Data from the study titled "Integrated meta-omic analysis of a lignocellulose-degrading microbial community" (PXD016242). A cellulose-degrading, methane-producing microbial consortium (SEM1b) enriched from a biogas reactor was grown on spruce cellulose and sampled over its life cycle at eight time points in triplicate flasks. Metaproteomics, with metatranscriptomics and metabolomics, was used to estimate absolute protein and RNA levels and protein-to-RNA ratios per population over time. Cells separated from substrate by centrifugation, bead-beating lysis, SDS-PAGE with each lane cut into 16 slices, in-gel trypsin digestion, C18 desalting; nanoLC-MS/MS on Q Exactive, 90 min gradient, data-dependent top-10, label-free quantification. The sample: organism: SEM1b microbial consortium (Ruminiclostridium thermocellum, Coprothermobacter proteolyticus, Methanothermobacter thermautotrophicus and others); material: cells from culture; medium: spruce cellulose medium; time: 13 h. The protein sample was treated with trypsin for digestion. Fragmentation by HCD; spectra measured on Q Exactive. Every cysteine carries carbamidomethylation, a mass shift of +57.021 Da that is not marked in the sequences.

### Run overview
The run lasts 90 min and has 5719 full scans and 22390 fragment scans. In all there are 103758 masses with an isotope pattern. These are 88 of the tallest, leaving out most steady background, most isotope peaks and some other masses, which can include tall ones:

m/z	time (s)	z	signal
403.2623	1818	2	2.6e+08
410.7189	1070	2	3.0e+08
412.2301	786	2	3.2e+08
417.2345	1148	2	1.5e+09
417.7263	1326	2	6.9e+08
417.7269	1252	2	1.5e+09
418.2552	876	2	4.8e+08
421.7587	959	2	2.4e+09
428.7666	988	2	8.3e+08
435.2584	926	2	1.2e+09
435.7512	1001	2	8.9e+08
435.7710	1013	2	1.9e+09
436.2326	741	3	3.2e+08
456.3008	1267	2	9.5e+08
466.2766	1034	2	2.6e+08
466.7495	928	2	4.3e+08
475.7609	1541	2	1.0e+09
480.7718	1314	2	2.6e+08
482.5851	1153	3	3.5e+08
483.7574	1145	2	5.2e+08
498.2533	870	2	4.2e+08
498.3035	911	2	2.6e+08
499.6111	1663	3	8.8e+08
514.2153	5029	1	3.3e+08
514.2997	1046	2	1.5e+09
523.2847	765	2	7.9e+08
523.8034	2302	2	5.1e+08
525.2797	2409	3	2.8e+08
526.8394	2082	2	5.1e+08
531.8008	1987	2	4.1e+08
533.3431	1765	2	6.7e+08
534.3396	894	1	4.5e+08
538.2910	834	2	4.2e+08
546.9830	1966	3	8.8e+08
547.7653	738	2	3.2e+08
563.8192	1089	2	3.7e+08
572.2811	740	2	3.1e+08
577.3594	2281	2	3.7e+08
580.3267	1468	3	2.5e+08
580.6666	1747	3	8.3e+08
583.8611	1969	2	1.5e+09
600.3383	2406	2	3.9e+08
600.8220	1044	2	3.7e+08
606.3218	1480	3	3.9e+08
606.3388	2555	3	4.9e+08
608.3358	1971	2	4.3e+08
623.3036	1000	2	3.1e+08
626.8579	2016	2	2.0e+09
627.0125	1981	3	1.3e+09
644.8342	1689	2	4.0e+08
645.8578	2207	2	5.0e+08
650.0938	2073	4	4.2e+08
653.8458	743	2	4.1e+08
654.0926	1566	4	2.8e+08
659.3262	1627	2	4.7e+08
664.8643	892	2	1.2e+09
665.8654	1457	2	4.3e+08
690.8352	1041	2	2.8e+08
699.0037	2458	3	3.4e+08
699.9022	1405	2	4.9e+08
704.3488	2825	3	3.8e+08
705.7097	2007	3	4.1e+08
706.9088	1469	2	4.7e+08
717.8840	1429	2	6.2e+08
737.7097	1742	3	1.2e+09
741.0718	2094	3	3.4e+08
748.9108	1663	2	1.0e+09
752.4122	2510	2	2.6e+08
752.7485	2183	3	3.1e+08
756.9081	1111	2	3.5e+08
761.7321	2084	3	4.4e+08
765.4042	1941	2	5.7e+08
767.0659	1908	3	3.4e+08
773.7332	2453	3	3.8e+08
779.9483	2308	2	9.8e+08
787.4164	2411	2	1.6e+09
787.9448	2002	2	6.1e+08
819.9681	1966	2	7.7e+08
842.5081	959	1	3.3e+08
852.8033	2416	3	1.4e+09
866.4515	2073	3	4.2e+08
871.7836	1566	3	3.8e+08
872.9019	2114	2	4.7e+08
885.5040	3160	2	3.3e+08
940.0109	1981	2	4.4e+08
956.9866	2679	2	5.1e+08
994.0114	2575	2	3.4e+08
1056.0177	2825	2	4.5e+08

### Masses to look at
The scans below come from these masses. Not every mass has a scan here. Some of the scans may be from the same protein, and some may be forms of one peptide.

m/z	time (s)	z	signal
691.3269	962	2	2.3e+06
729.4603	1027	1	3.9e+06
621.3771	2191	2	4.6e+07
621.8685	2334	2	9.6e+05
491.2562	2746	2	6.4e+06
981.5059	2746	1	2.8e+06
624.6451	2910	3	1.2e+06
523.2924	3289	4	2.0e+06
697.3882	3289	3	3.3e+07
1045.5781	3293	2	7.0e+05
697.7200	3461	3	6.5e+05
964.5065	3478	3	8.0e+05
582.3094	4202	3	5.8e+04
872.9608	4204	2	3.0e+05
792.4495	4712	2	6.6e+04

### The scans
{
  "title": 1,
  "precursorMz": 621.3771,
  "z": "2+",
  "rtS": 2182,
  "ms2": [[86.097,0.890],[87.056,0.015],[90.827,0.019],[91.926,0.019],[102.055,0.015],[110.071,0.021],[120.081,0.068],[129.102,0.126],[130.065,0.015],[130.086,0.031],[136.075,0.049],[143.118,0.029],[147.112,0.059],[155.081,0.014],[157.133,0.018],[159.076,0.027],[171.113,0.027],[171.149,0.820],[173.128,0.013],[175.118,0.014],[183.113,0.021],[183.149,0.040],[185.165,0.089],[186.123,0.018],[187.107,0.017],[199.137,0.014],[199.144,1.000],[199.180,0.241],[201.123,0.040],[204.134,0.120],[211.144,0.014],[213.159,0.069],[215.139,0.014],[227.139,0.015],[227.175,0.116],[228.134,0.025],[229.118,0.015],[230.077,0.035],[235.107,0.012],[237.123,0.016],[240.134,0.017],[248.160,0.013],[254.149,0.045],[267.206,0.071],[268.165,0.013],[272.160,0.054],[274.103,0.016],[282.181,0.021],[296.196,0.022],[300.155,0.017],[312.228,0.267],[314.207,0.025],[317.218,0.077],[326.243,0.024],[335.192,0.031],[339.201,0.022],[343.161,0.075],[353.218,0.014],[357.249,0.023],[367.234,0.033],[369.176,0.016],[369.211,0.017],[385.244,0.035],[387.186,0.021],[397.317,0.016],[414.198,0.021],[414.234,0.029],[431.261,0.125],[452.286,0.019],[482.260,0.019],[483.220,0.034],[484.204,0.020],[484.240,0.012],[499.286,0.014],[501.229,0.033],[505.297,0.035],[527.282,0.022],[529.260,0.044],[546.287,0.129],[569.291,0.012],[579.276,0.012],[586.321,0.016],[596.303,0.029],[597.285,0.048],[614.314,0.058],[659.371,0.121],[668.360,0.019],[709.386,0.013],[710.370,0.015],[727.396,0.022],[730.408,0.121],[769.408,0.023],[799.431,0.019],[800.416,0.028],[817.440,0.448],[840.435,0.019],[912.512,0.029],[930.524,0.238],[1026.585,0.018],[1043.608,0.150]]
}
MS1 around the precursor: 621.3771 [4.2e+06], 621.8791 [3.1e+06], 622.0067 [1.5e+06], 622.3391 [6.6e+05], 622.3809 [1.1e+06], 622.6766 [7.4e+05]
Best match: VVILSAIDNLGK
Match confidence: confident
Other candidates: none
Fragment annotation:
199.144 → b2
86.097 → imm. L/I
171.149 → a2
817.440 → y8
312.228 → b3
199.180 → int(IL-CO)
930.524 → y9
1043.608 → y10
546.287 → y5
129.102 → y1-H2O
431.261 → y4
730.408 → y7
659.371 → y6
204.134 → y2
227.175 → int(IL)
185.165 → int(VI-CO)
317.218 → y3
343.161 → int(IDN)
213.159 → int(VI)
147.112 → y1
272.160 → int(LSA)
254.149 → int(LSA-H2O)
529.260 → y5-NH3
201.123 → int(LS)
385.244 → int(ILSA)
230.077 → int(DN)
130.086 → y1-NH3
912.512 → y9-H2O
414.234 → y4-NH3
143.118 → int(LG-CO)
800.416 → y8-NH3
159.076 → int(SA)
171.113 → int(LG)
314.207 → int(ILS)
228.134 → int(NL)
326.243 → int(VIL)
296.196 → int(ILS-H2O)
387.186 → int(SAID)
183.113 → int(LS-H2O)
414.198 → int(AIDN)
799.431 → y8-H2O
1026.585 → y10-NH3
186.123 → y2-H2O
300.155 → int(AID)
187.107 → y2-NH3
87.056 → imm. N
229.118 → int(ID)
173.128 → int(LS-CO)

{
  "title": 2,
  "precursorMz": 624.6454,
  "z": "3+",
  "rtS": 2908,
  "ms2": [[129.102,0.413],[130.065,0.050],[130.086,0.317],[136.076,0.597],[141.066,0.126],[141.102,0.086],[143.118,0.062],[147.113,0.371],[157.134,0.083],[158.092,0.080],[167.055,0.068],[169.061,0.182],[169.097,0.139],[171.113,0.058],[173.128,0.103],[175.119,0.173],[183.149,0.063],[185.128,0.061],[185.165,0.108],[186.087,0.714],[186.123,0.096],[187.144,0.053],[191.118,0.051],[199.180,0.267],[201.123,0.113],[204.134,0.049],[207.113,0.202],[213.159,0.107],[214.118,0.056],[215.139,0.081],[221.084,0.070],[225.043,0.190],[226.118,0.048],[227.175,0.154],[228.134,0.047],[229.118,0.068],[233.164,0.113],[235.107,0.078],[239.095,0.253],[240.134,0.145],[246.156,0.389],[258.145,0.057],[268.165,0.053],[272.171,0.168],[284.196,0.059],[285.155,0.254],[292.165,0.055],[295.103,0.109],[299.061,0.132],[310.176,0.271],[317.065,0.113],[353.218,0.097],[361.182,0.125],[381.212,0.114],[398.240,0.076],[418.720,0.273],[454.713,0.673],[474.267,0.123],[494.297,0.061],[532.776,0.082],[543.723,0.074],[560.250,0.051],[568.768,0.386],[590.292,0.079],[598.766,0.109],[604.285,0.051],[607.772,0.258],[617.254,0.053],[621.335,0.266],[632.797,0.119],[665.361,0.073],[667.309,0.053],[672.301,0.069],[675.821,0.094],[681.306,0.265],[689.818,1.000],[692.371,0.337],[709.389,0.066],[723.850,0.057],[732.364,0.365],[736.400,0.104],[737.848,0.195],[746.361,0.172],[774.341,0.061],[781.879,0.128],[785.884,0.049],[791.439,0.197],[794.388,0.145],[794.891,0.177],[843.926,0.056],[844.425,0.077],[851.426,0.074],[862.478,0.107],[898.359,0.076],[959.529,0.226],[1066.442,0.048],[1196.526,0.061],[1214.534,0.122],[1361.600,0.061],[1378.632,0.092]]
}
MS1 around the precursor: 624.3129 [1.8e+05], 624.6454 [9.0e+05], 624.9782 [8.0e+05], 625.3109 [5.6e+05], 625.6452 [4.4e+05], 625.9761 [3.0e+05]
Best match: no reliable match

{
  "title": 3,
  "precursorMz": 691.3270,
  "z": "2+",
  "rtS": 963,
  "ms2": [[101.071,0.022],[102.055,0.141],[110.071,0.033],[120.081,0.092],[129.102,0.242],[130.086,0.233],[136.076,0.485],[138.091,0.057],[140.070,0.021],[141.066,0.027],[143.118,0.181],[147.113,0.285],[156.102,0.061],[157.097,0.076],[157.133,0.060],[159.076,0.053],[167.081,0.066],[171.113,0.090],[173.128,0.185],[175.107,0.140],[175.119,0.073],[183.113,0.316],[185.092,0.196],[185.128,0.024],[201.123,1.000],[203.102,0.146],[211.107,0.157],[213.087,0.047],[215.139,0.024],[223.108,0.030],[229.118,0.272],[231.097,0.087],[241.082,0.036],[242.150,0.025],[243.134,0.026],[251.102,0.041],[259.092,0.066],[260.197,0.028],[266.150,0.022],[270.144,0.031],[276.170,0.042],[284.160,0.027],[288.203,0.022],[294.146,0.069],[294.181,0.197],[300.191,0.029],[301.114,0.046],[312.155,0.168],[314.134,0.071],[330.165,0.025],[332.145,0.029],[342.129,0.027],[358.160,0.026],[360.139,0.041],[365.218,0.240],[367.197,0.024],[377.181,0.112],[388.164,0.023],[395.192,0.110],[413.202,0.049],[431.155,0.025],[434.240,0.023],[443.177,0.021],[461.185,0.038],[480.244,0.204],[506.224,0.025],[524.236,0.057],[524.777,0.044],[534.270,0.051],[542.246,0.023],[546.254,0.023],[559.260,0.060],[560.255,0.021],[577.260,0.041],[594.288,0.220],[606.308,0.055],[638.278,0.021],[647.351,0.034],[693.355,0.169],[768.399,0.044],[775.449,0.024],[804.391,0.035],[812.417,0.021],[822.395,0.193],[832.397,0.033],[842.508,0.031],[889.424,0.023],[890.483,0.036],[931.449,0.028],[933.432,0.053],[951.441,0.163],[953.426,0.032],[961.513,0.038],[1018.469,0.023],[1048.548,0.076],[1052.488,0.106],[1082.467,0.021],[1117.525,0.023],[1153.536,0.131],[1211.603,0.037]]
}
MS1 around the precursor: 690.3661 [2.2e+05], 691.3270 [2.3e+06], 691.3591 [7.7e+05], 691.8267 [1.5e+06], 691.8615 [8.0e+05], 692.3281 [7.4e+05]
Best match: SLVESVENTEM(ox)K
Match confidence: leaning
Other candidates: none
Fragment annotation:
201.123 → b2
183.113 → b2-H2O
147.113 → y1
129.102 → y1-H2O
130.086 → y1-NH3
173.128 → a2
102.055 → imm. E
294.146 → y2
524.236 → y4
953.426 → y8
300.191 → b3
506.224 → y4-H2O
1018.469 → y9-CH4SO
889.424 → y8-CH4SO
1082.467 → y9
638.278 → y5
Probably mixed in: GLYSADKLCNIK (2+), giving b2 171.113, y2 260.197, y4 534.270, y5 647.351, y6 775.449, y8 961.513, y9 1048.548, y10 1211.603

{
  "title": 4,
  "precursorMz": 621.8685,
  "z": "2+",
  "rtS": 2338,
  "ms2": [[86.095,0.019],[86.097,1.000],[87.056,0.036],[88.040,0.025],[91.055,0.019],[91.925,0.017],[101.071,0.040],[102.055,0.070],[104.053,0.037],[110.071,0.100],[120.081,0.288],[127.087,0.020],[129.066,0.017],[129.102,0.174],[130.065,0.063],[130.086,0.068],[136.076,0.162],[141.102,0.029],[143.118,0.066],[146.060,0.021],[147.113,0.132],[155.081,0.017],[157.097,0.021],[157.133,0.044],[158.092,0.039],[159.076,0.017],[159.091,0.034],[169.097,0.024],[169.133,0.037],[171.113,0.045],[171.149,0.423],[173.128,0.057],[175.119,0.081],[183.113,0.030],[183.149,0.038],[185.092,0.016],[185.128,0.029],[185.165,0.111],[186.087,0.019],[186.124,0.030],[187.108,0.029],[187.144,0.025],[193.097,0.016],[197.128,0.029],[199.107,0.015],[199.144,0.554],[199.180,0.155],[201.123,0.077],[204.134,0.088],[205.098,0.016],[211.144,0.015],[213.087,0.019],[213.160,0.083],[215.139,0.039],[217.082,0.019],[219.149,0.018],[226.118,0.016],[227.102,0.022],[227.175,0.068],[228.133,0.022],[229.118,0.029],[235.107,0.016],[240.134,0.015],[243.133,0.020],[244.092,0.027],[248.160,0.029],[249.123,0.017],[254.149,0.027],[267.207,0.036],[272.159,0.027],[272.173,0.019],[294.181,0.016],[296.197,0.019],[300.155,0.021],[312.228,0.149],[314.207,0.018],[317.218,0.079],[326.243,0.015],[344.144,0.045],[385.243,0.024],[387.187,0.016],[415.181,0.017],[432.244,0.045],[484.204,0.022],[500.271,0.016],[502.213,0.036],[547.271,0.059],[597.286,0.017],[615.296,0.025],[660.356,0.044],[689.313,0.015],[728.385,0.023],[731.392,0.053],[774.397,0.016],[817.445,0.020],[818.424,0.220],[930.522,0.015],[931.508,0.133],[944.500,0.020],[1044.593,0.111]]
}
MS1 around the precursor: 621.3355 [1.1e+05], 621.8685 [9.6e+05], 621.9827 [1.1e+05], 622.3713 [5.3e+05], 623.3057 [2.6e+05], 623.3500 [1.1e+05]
Relative to scan 1, the neutral mass is about 0.98 Da heavier. Shared peaks include scan 1's b2, b3, y1, y2 and y3. Moved by the same mass: that scan's y4 to 432.244, y5 to 547.271, y6 to 660.356, y7 to 731.392, y8 to 818.424.
Best match: VVILSAIDN(deam)LGK
Match confidence: confident
Other candidates: none
Fragment annotation:
86.097 → imm. L/I
199.144 → b2
171.149 → a2
818.424 → y8
129.102 → y1-H2O
199.180 → int(IL-CO)
312.228 → b3
931.508 → y9
147.113 → y1
185.165 → int(VI-CO)
1044.593 → y10
204.134 → y2
213.160 → int(VI)
317.218 → y3
201.123 → int(LS)
227.175 → int(IL)
130.086 → y1-NH3
143.118 → int(LG-CO)
547.271 → y5
173.128 → int(LS-CO)
731.392 → y7
171.113 → int(LG)
432.244 → y4
344.144 → int(IDN(deam))
660.356 → y6
157.133 → int(AI-CO)
183.113 → int(LS-H2O)
186.124 → y2-H2O
229.118 → int(ID)
185.128 → int(AI)
187.108 → y2-NH3
254.149 → int(LSA-H2O)
272.159 → int(LSA)
88.040 → imm. D
385.243 → int(ILSA)
300.155 → int(AID)
296.197 → int(ILS-H2O)
314.207 → int(ILS)
415.181 → int(AIDN(deam))
159.076 → int(SA)
387.187 → int(SAID)
326.243 → int(VIL)

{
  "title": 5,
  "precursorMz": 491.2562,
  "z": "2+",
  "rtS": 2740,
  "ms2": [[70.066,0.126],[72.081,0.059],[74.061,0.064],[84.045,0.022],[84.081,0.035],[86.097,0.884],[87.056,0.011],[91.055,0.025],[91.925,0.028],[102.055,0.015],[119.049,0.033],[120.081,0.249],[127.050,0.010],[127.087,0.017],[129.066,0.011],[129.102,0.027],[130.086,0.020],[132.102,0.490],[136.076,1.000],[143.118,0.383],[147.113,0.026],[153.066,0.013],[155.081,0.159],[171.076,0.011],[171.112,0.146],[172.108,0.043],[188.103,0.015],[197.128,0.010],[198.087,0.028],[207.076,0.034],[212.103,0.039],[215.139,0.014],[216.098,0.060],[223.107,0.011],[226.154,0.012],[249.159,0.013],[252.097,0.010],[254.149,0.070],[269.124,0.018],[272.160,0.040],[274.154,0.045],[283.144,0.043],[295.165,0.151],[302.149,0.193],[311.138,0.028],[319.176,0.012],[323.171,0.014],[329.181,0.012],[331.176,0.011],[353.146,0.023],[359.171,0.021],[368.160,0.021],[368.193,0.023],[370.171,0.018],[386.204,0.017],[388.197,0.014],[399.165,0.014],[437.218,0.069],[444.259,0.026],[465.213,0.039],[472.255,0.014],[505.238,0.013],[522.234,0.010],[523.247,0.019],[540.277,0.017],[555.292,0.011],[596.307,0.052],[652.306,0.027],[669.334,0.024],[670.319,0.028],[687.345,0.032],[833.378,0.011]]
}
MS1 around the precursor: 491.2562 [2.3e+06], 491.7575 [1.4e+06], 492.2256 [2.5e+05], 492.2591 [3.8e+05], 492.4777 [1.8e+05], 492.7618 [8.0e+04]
Best match: GLTNPGFYL
Match confidence: confident
Other candidates: none
Fragment annotation:
136.076 → imm. Y
86.097 → imm. L/I
132.102 → y1
143.118 → a2
120.081 → imm. F
302.149 → int(PGF)
155.081 → int(PG)
295.165 → y2
171.112 → b2
70.066 → imm. P
254.149 → b3-H2O
74.061 → imm. T
216.098 → int(TN)
596.307 → y5
283.144 → int(FY-CO)
272.160 → b3
212.103 → int(NP)
465.213 → int(PGFY)
687.345 → b7
198.087 → int(TN-H2O)
670.319 → b7-NH3
311.138 → int(FY)
669.334 → b7-H2O
368.193 → b4-H2O
368.160 → int(GFY)
523.247 → b6-NH3
370.171 → int(TNPG)
269.124 → int(NPG)
540.277 → b6
127.087 → int(PG-CO)
386.204 → b4
188.103 → int(TN-CO)
215.139 → int(LT)
329.181 → int(LTN)
833.378 → b8-NH3
87.056 → imm. N
197.128 → int(LT-H2O)

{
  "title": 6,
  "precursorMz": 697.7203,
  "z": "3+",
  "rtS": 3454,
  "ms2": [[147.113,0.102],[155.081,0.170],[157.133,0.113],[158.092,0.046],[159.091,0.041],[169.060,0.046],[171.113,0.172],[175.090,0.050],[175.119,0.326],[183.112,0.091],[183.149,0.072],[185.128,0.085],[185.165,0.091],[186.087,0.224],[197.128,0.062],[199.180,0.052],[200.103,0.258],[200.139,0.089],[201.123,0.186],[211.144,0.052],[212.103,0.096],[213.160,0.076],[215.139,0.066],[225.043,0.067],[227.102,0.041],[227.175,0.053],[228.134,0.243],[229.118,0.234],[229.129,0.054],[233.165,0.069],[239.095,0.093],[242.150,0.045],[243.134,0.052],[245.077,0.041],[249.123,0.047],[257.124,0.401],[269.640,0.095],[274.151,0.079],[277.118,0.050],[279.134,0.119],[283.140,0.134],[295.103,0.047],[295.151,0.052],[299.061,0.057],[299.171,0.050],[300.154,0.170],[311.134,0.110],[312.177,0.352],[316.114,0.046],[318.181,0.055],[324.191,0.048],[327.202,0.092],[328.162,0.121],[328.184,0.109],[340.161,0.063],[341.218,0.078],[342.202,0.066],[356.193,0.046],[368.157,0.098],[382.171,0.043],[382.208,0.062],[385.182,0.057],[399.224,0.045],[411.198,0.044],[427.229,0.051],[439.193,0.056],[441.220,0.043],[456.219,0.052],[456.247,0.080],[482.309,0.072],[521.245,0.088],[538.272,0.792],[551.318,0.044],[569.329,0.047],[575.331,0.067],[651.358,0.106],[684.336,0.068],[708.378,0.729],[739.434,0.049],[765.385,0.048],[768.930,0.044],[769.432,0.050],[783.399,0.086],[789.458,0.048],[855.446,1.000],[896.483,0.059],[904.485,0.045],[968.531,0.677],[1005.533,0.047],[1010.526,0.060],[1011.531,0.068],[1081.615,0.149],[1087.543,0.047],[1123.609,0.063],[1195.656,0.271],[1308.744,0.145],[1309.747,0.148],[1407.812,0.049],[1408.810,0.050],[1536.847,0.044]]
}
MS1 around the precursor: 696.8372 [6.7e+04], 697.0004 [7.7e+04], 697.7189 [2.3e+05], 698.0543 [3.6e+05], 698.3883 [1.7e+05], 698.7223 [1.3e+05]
Best match: GAAGQAVQ(deam)VLNILFGLPEHR
Match confidence: confident
Other candidates: none
Fragment annotation:
855.446 → y7
538.272 → y4
708.378 → y6
968.531 → y8
257.124 → b4
312.177 → y2
175.119 → y1
1195.656 → y10
200.103 → b3
228.134 → int(LN)
229.118 → int(VQ(deam))
186.087 → int(GQ)
201.123 → int(VQ(deam)-CO)
171.113 → int(AV)
300.154 → int(AVQ(deam))
1081.615 → y9
1309.747 → y11 M+1
1308.744 → y11
328.162 → int(AAGQ)
328.184 → int(VQ(deam)V)
651.358 → y5
368.157 → b5-NH3
269.640 → y4^2
327.202 → int(VLN)
185.165 → int(VL-CO)
200.139 → int(LN-CO)
521.245 → y4-NH3
783.399 → b9
456.247 → int(Q(deam)VLN)
341.218 → int(LNI)
213.160 → int(VL)
183.149 → int(LP-CO)
1011.531 → b11 M+1
684.336 → b8
342.202 → int(Q(deam)VL)
1123.609 → b12
1010.526 → b11
896.483 → b10
385.182 → b5
439.193 → b6-NH3
318.181 → int(LFG)
229.129 → a4
227.175 → int(IL)
295.151 → y2-NH3
199.180 → int(IL-CO)
456.219 → b6
211.144 → int(LP)
299.171 → int(QAV)
1408.810 → y12 M+1
769.432 → y13^2 M+1
1407.812 → y12
765.385 → b9-H2O
158.092 → y1-NH3
356.193 → int(GQAV)
399.224 → int(AVQ(deam)V)
768.930 → y13^2
1536.847 → y13
441.220 → y3
227.102 → int(PE)

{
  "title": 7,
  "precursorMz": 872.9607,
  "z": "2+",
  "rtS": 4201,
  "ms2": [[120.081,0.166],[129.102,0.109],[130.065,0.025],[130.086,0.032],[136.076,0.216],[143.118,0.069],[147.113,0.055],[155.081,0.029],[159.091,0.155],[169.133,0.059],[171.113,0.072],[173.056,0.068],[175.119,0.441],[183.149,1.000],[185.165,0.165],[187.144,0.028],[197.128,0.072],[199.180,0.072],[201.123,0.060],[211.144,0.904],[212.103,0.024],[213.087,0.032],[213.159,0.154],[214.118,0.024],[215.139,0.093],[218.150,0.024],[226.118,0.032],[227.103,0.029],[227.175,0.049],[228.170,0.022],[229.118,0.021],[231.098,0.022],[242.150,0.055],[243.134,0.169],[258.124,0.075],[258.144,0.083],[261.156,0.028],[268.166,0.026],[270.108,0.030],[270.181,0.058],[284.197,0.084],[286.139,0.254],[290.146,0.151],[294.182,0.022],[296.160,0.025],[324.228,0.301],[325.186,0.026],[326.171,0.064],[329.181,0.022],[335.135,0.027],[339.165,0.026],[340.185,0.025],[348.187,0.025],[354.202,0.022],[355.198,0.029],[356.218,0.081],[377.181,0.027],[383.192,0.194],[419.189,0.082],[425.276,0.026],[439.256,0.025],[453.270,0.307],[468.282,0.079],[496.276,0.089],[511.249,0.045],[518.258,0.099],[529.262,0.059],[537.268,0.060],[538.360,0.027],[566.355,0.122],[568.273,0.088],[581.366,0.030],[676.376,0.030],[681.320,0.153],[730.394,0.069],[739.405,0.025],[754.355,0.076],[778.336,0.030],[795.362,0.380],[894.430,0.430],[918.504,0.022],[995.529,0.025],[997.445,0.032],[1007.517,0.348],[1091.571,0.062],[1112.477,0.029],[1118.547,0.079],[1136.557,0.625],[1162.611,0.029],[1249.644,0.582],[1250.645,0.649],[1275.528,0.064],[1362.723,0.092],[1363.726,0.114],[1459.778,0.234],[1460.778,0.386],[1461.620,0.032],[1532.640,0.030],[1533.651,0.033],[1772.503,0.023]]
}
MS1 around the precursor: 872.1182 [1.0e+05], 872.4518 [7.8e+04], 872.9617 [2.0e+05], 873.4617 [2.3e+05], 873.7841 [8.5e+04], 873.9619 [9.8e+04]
Best match: DGLPIIELVNYVEDR
Match confidence: confident
Other candidates: none
Fragment annotation:
1250.645 → y10 M+1
1136.557 → y9
1249.644 → y10
175.119 → y1
894.430 → y7
1460.778 → y12 M+1
795.362 → y6
1007.517 → y8
453.270 → int(PIIE)
324.228 → int(LPI)
286.139 → b3
1459.778 → y12
136.076 → imm. Y
383.192 → b4
681.320 → y5
290.146 → y2
566.355 → int(PIIEL)
1363.726 → y11 M+1
518.258 → y4
1362.723 → y11
496.276 → b5
258.144 → a3
419.189 → y3
356.218 → int(IIE)
1118.547 → y9-H2O
468.282 → a5
730.394 → y12^2
173.056 → b2
778.336 → y6-NH3
355.198 → a4
377.181 → int(VNY)
268.166 → int(GLP)

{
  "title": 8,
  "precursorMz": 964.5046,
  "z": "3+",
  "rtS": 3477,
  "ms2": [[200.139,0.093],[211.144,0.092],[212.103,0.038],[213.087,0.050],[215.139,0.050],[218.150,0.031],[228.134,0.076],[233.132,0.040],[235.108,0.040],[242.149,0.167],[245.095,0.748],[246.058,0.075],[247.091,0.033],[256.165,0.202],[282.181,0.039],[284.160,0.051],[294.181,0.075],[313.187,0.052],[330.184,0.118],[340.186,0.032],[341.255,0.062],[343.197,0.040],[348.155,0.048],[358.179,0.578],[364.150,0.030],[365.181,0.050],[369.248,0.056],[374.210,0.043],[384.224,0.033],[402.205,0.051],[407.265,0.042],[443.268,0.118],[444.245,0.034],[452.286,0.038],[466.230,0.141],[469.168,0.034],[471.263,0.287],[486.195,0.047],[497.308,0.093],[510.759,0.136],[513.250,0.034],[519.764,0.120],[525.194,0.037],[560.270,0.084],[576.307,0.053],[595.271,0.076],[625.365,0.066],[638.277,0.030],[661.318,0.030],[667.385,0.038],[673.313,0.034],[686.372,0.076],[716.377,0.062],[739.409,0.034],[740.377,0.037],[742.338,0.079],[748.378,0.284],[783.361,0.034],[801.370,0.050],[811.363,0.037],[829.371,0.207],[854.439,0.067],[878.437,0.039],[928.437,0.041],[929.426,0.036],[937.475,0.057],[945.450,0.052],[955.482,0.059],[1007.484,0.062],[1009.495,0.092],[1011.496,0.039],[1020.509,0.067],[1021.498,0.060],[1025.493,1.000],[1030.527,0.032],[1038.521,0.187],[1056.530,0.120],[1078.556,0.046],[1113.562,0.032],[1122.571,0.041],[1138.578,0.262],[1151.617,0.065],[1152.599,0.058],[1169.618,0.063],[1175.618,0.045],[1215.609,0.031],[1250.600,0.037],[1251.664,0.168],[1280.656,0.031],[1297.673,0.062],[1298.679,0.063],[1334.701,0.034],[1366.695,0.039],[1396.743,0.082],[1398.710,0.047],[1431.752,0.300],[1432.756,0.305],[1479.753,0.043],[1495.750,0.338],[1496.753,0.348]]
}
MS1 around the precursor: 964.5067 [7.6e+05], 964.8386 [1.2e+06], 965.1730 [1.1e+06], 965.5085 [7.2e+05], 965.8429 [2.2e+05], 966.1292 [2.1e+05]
Best match: no reliable match

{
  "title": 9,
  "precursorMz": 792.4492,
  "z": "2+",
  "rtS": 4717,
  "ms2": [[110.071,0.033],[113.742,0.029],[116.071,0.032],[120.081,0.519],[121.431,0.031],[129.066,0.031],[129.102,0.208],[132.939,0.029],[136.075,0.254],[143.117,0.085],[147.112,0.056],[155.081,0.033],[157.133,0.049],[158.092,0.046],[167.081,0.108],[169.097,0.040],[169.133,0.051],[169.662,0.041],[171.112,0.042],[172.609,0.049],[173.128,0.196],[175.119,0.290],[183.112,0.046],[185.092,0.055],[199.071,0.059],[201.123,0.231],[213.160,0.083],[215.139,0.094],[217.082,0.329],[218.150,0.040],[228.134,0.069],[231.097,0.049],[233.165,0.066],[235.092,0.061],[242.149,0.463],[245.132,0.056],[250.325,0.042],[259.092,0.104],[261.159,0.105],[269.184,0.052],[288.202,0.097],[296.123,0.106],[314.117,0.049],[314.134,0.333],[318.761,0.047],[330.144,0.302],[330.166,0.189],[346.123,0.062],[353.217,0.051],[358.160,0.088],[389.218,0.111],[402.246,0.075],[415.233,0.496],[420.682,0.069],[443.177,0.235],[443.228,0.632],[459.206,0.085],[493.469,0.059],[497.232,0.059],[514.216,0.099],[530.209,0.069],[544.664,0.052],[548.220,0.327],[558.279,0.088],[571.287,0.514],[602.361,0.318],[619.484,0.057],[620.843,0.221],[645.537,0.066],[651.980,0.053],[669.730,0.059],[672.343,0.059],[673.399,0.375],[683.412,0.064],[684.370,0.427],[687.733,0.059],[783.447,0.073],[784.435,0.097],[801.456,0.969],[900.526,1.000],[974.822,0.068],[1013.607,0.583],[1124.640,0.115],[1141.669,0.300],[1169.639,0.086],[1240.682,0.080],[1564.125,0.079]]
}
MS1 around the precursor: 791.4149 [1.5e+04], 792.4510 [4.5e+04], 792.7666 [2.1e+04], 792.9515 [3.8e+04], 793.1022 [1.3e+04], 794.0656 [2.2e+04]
Best match: (pyro)-QAFLQLVQASLNLR
Match confidence: confident
Other candidates: none
Fragment annotation:
900.526 → y8
801.456 → y7
443.228 → b4
1013.607 → y9
120.081 → imm. F
571.287 → b5
415.233 → a4
242.149 → int(LQ)
684.370 → b6
673.399 → y6
602.361 → y5
330.144 → b3
1141.669 → y10
175.119 → y1
201.123 → int(SL)
173.128 → int(SL-CO)
1124.640 → y10-NH3
389.218 → int(FLQ)
261.159 → int(FL)
784.435 → y7-NH3
288.202 → y2
213.160 → int(LV)
402.246 → y3
228.134 → int(VQ)
233.165 → int(FL-CO)
183.112 → int(SL-H2O)
158.092 → y1-NH3
155.081 → a2

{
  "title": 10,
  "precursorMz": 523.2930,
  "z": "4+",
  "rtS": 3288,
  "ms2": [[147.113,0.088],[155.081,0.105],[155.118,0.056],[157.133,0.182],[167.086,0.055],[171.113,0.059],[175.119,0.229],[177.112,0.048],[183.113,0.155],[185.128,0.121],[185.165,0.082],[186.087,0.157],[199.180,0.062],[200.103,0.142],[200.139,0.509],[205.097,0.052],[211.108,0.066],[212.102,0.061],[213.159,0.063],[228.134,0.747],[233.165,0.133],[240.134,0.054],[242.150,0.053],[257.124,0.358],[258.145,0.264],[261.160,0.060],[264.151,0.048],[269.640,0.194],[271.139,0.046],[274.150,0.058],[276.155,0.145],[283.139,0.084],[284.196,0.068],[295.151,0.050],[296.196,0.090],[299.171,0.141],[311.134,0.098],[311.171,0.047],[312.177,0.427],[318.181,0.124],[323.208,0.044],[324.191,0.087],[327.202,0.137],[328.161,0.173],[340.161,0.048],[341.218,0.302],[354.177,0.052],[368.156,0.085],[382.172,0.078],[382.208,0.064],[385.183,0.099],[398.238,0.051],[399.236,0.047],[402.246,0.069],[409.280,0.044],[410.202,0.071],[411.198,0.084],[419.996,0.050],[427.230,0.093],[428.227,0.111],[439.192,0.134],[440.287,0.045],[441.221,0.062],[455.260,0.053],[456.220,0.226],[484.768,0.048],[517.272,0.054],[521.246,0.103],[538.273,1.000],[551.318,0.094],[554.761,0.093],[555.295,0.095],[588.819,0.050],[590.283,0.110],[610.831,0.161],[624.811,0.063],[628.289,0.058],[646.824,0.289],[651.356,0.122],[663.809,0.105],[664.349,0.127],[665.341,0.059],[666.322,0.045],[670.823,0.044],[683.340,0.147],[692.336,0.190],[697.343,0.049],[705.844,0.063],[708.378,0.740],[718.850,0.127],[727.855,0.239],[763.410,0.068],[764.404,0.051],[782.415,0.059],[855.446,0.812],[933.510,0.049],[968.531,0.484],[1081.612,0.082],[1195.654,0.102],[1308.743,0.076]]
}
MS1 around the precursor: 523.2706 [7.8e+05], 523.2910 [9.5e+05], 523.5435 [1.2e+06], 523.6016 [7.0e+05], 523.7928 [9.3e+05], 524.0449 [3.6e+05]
Compared with scan 6, the neutral mass is about 1.00 Da lighter. Recurring here: that scan's y4^2, y5, y6, y7, y8, y9, y10 and y11. Moved by the same mass: that scan's b8 to 683.340, b9 to 782.415.
Best match: GAAGQAVQVLNILFGLPEHR
Match confidence: confident
Other candidates: none
Fragment annotation:
538.273 → y4
855.446 → y7
228.134 → int(VQ)
708.378 → y6
200.139 → int(VQ-CO)
968.531 → y8
312.177 → y2
257.124 → b4
341.218 → int(QVL)
175.119 → y1
456.220 → b6
269.640 → y4^2
328.161 → int(AAGQ)
186.087 → int(GQ)
683.340 → b8
200.103 → b3
299.171 → int(QAV)
327.202 → int(VQV)
439.192 → b6-NH3
233.165 → int(LF-CO)
318.181 → int(LFG)
651.356 → y5
428.227 → y7^2
521.246 → y4-NH3
1195.654 → y10
385.183 → b5
427.230 → int(QAVQ)
368.156 → b5-NH3
185.165 → int(VL-CO)
1081.612 → y9
1308.743 → y11
213.159 → int(VL)
441.221 → y3
261.160 → int(LF)
171.113 → int(AV)
665.341 → b8-H2O
782.415 → b9
455.260 → int(QVLN)
205.097 → int(FG)
764.404 → b9-H2O
398.238 → int(AVQV)
295.151 → y2-NH3
484.768 → y8^2
666.322 → b8-NH3
440.287 → int(VQVL)

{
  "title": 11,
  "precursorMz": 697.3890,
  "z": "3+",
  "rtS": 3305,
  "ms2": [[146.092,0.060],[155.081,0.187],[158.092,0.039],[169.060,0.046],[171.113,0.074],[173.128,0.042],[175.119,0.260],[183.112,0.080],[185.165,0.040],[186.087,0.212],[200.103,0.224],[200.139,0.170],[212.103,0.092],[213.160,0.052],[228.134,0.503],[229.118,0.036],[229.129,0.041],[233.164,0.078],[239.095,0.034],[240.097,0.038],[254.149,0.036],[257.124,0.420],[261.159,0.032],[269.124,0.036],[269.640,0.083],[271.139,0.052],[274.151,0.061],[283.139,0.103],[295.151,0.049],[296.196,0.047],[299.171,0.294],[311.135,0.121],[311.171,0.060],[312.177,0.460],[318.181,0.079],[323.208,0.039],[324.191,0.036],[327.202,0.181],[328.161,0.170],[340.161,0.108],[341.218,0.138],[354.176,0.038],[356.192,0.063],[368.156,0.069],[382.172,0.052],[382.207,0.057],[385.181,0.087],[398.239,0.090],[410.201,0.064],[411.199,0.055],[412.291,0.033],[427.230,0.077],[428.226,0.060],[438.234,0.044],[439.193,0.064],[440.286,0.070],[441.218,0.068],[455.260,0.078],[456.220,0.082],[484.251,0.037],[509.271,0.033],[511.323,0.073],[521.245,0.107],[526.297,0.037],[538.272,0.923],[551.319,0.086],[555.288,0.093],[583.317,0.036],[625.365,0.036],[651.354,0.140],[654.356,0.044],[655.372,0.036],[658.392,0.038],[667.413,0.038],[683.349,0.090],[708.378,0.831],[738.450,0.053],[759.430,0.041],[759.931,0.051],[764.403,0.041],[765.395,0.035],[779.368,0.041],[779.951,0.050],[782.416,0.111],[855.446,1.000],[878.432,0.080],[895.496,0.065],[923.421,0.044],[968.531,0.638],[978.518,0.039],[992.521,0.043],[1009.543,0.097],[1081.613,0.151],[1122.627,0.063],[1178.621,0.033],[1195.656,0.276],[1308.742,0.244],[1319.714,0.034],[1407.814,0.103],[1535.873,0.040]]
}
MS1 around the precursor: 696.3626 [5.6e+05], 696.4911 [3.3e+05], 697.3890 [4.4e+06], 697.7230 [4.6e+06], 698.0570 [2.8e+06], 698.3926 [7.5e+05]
The same neutral mass as scan 10, in a different charge state and at about the same time. The peaks in common include scan 10's y5, y6, y7, y7^2, y8, y9, y10 and y11.
Best match: GAAGQAVQVLNILFGLPEHR
Match confidence: confident
Other candidates: none
Fragment annotation:
855.446 → y7
538.272 → y4
708.378 → y6
968.531 → y8
228.134 → int(VQ)
312.177 → y2
257.124 → b4
299.171 → int(QAV)
1195.656 → y10
175.119 → y1
1308.742 → y11
200.103 → b3
186.087 → int(GQ)
327.202 → int(VQV)
200.139 → int(VQ-CO)
328.161 → int(AAGQ)
1081.613 → y9
651.354 → y5
341.218 → int(QVL)
782.416 → b9
521.245 → y4-NH3
1407.814 → y12
1009.543 → b11
555.288 → b7
683.349 → b8
398.239 → int(AVQV)
385.181 → b5
269.640 → y4^2
456.220 → b6
318.181 → int(LFG)
233.164 → int(LF-CO)
455.260 → int(QVLN)
427.230 → int(QAVQ)
171.113 → int(AV)
440.286 → int(VQVL)
368.156 → b5-NH3
441.218 → y3
895.496 → b10
439.193 → b6-NH3
356.192 → int(GQAV)
1122.627 → b12
428.226 → y7^2
213.160 → int(VL)
759.931 → y13-NH3^2
295.151 → y2-NH3
992.521 → b11-NH3
229.129 → a4
759.430 → y13-H2O^2
764.403 → b9-H2O
1535.873 → y13
185.165 → int(VL-CO)
158.092 → y1-NH3
765.395 → b9-NH3
1178.621 → y10-NH3
261.159 → int(LF)

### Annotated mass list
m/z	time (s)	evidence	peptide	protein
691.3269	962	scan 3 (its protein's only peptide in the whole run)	SLVESVENTEM(ox)K (uncertain)	HD-hydrolase domain containing protein (B5Y7J2), if the peptide is right (rests on one peptide)
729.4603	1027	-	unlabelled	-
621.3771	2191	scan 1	VVILSAIDNLGK	argC
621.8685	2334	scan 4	VVILSAIDN(deam)LGK	argC
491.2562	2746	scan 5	GLTNPGFYL	argC
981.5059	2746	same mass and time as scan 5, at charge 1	GLTNPGFYL	argC
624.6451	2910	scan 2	unlabelled	-
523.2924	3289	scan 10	GAAGQAVQVLNILFGLPEHR	argC
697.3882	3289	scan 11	GAAGQAVQVLNILFGLPEHR	argC
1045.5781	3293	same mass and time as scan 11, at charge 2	GAAGQAVQVLNILFGLPEHR	argC
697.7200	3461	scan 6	GAAGQAVQ(deam)VLNILFGLPEHR	argC
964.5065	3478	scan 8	unlabelled	-
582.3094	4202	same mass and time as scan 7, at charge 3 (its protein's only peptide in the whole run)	DGLPIIELVNYVEDR	map (rests on one peptide)
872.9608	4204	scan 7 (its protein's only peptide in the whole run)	DGLPIIELVNYVEDR	map (rests on one peptide)
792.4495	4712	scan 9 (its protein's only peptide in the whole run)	(pyro)-QAFLQLVQASLNLR	recF (rests on one peptide)

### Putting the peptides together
- Scans 1, 4, 5, 6, 10 and 11: 3 peptides of N-acetyl-gamma-glutamyl-phosphate reductase (argC, A3DGK5, Acetivibrio thermocellus). These scans cover residues 306-346 of its 346 residues.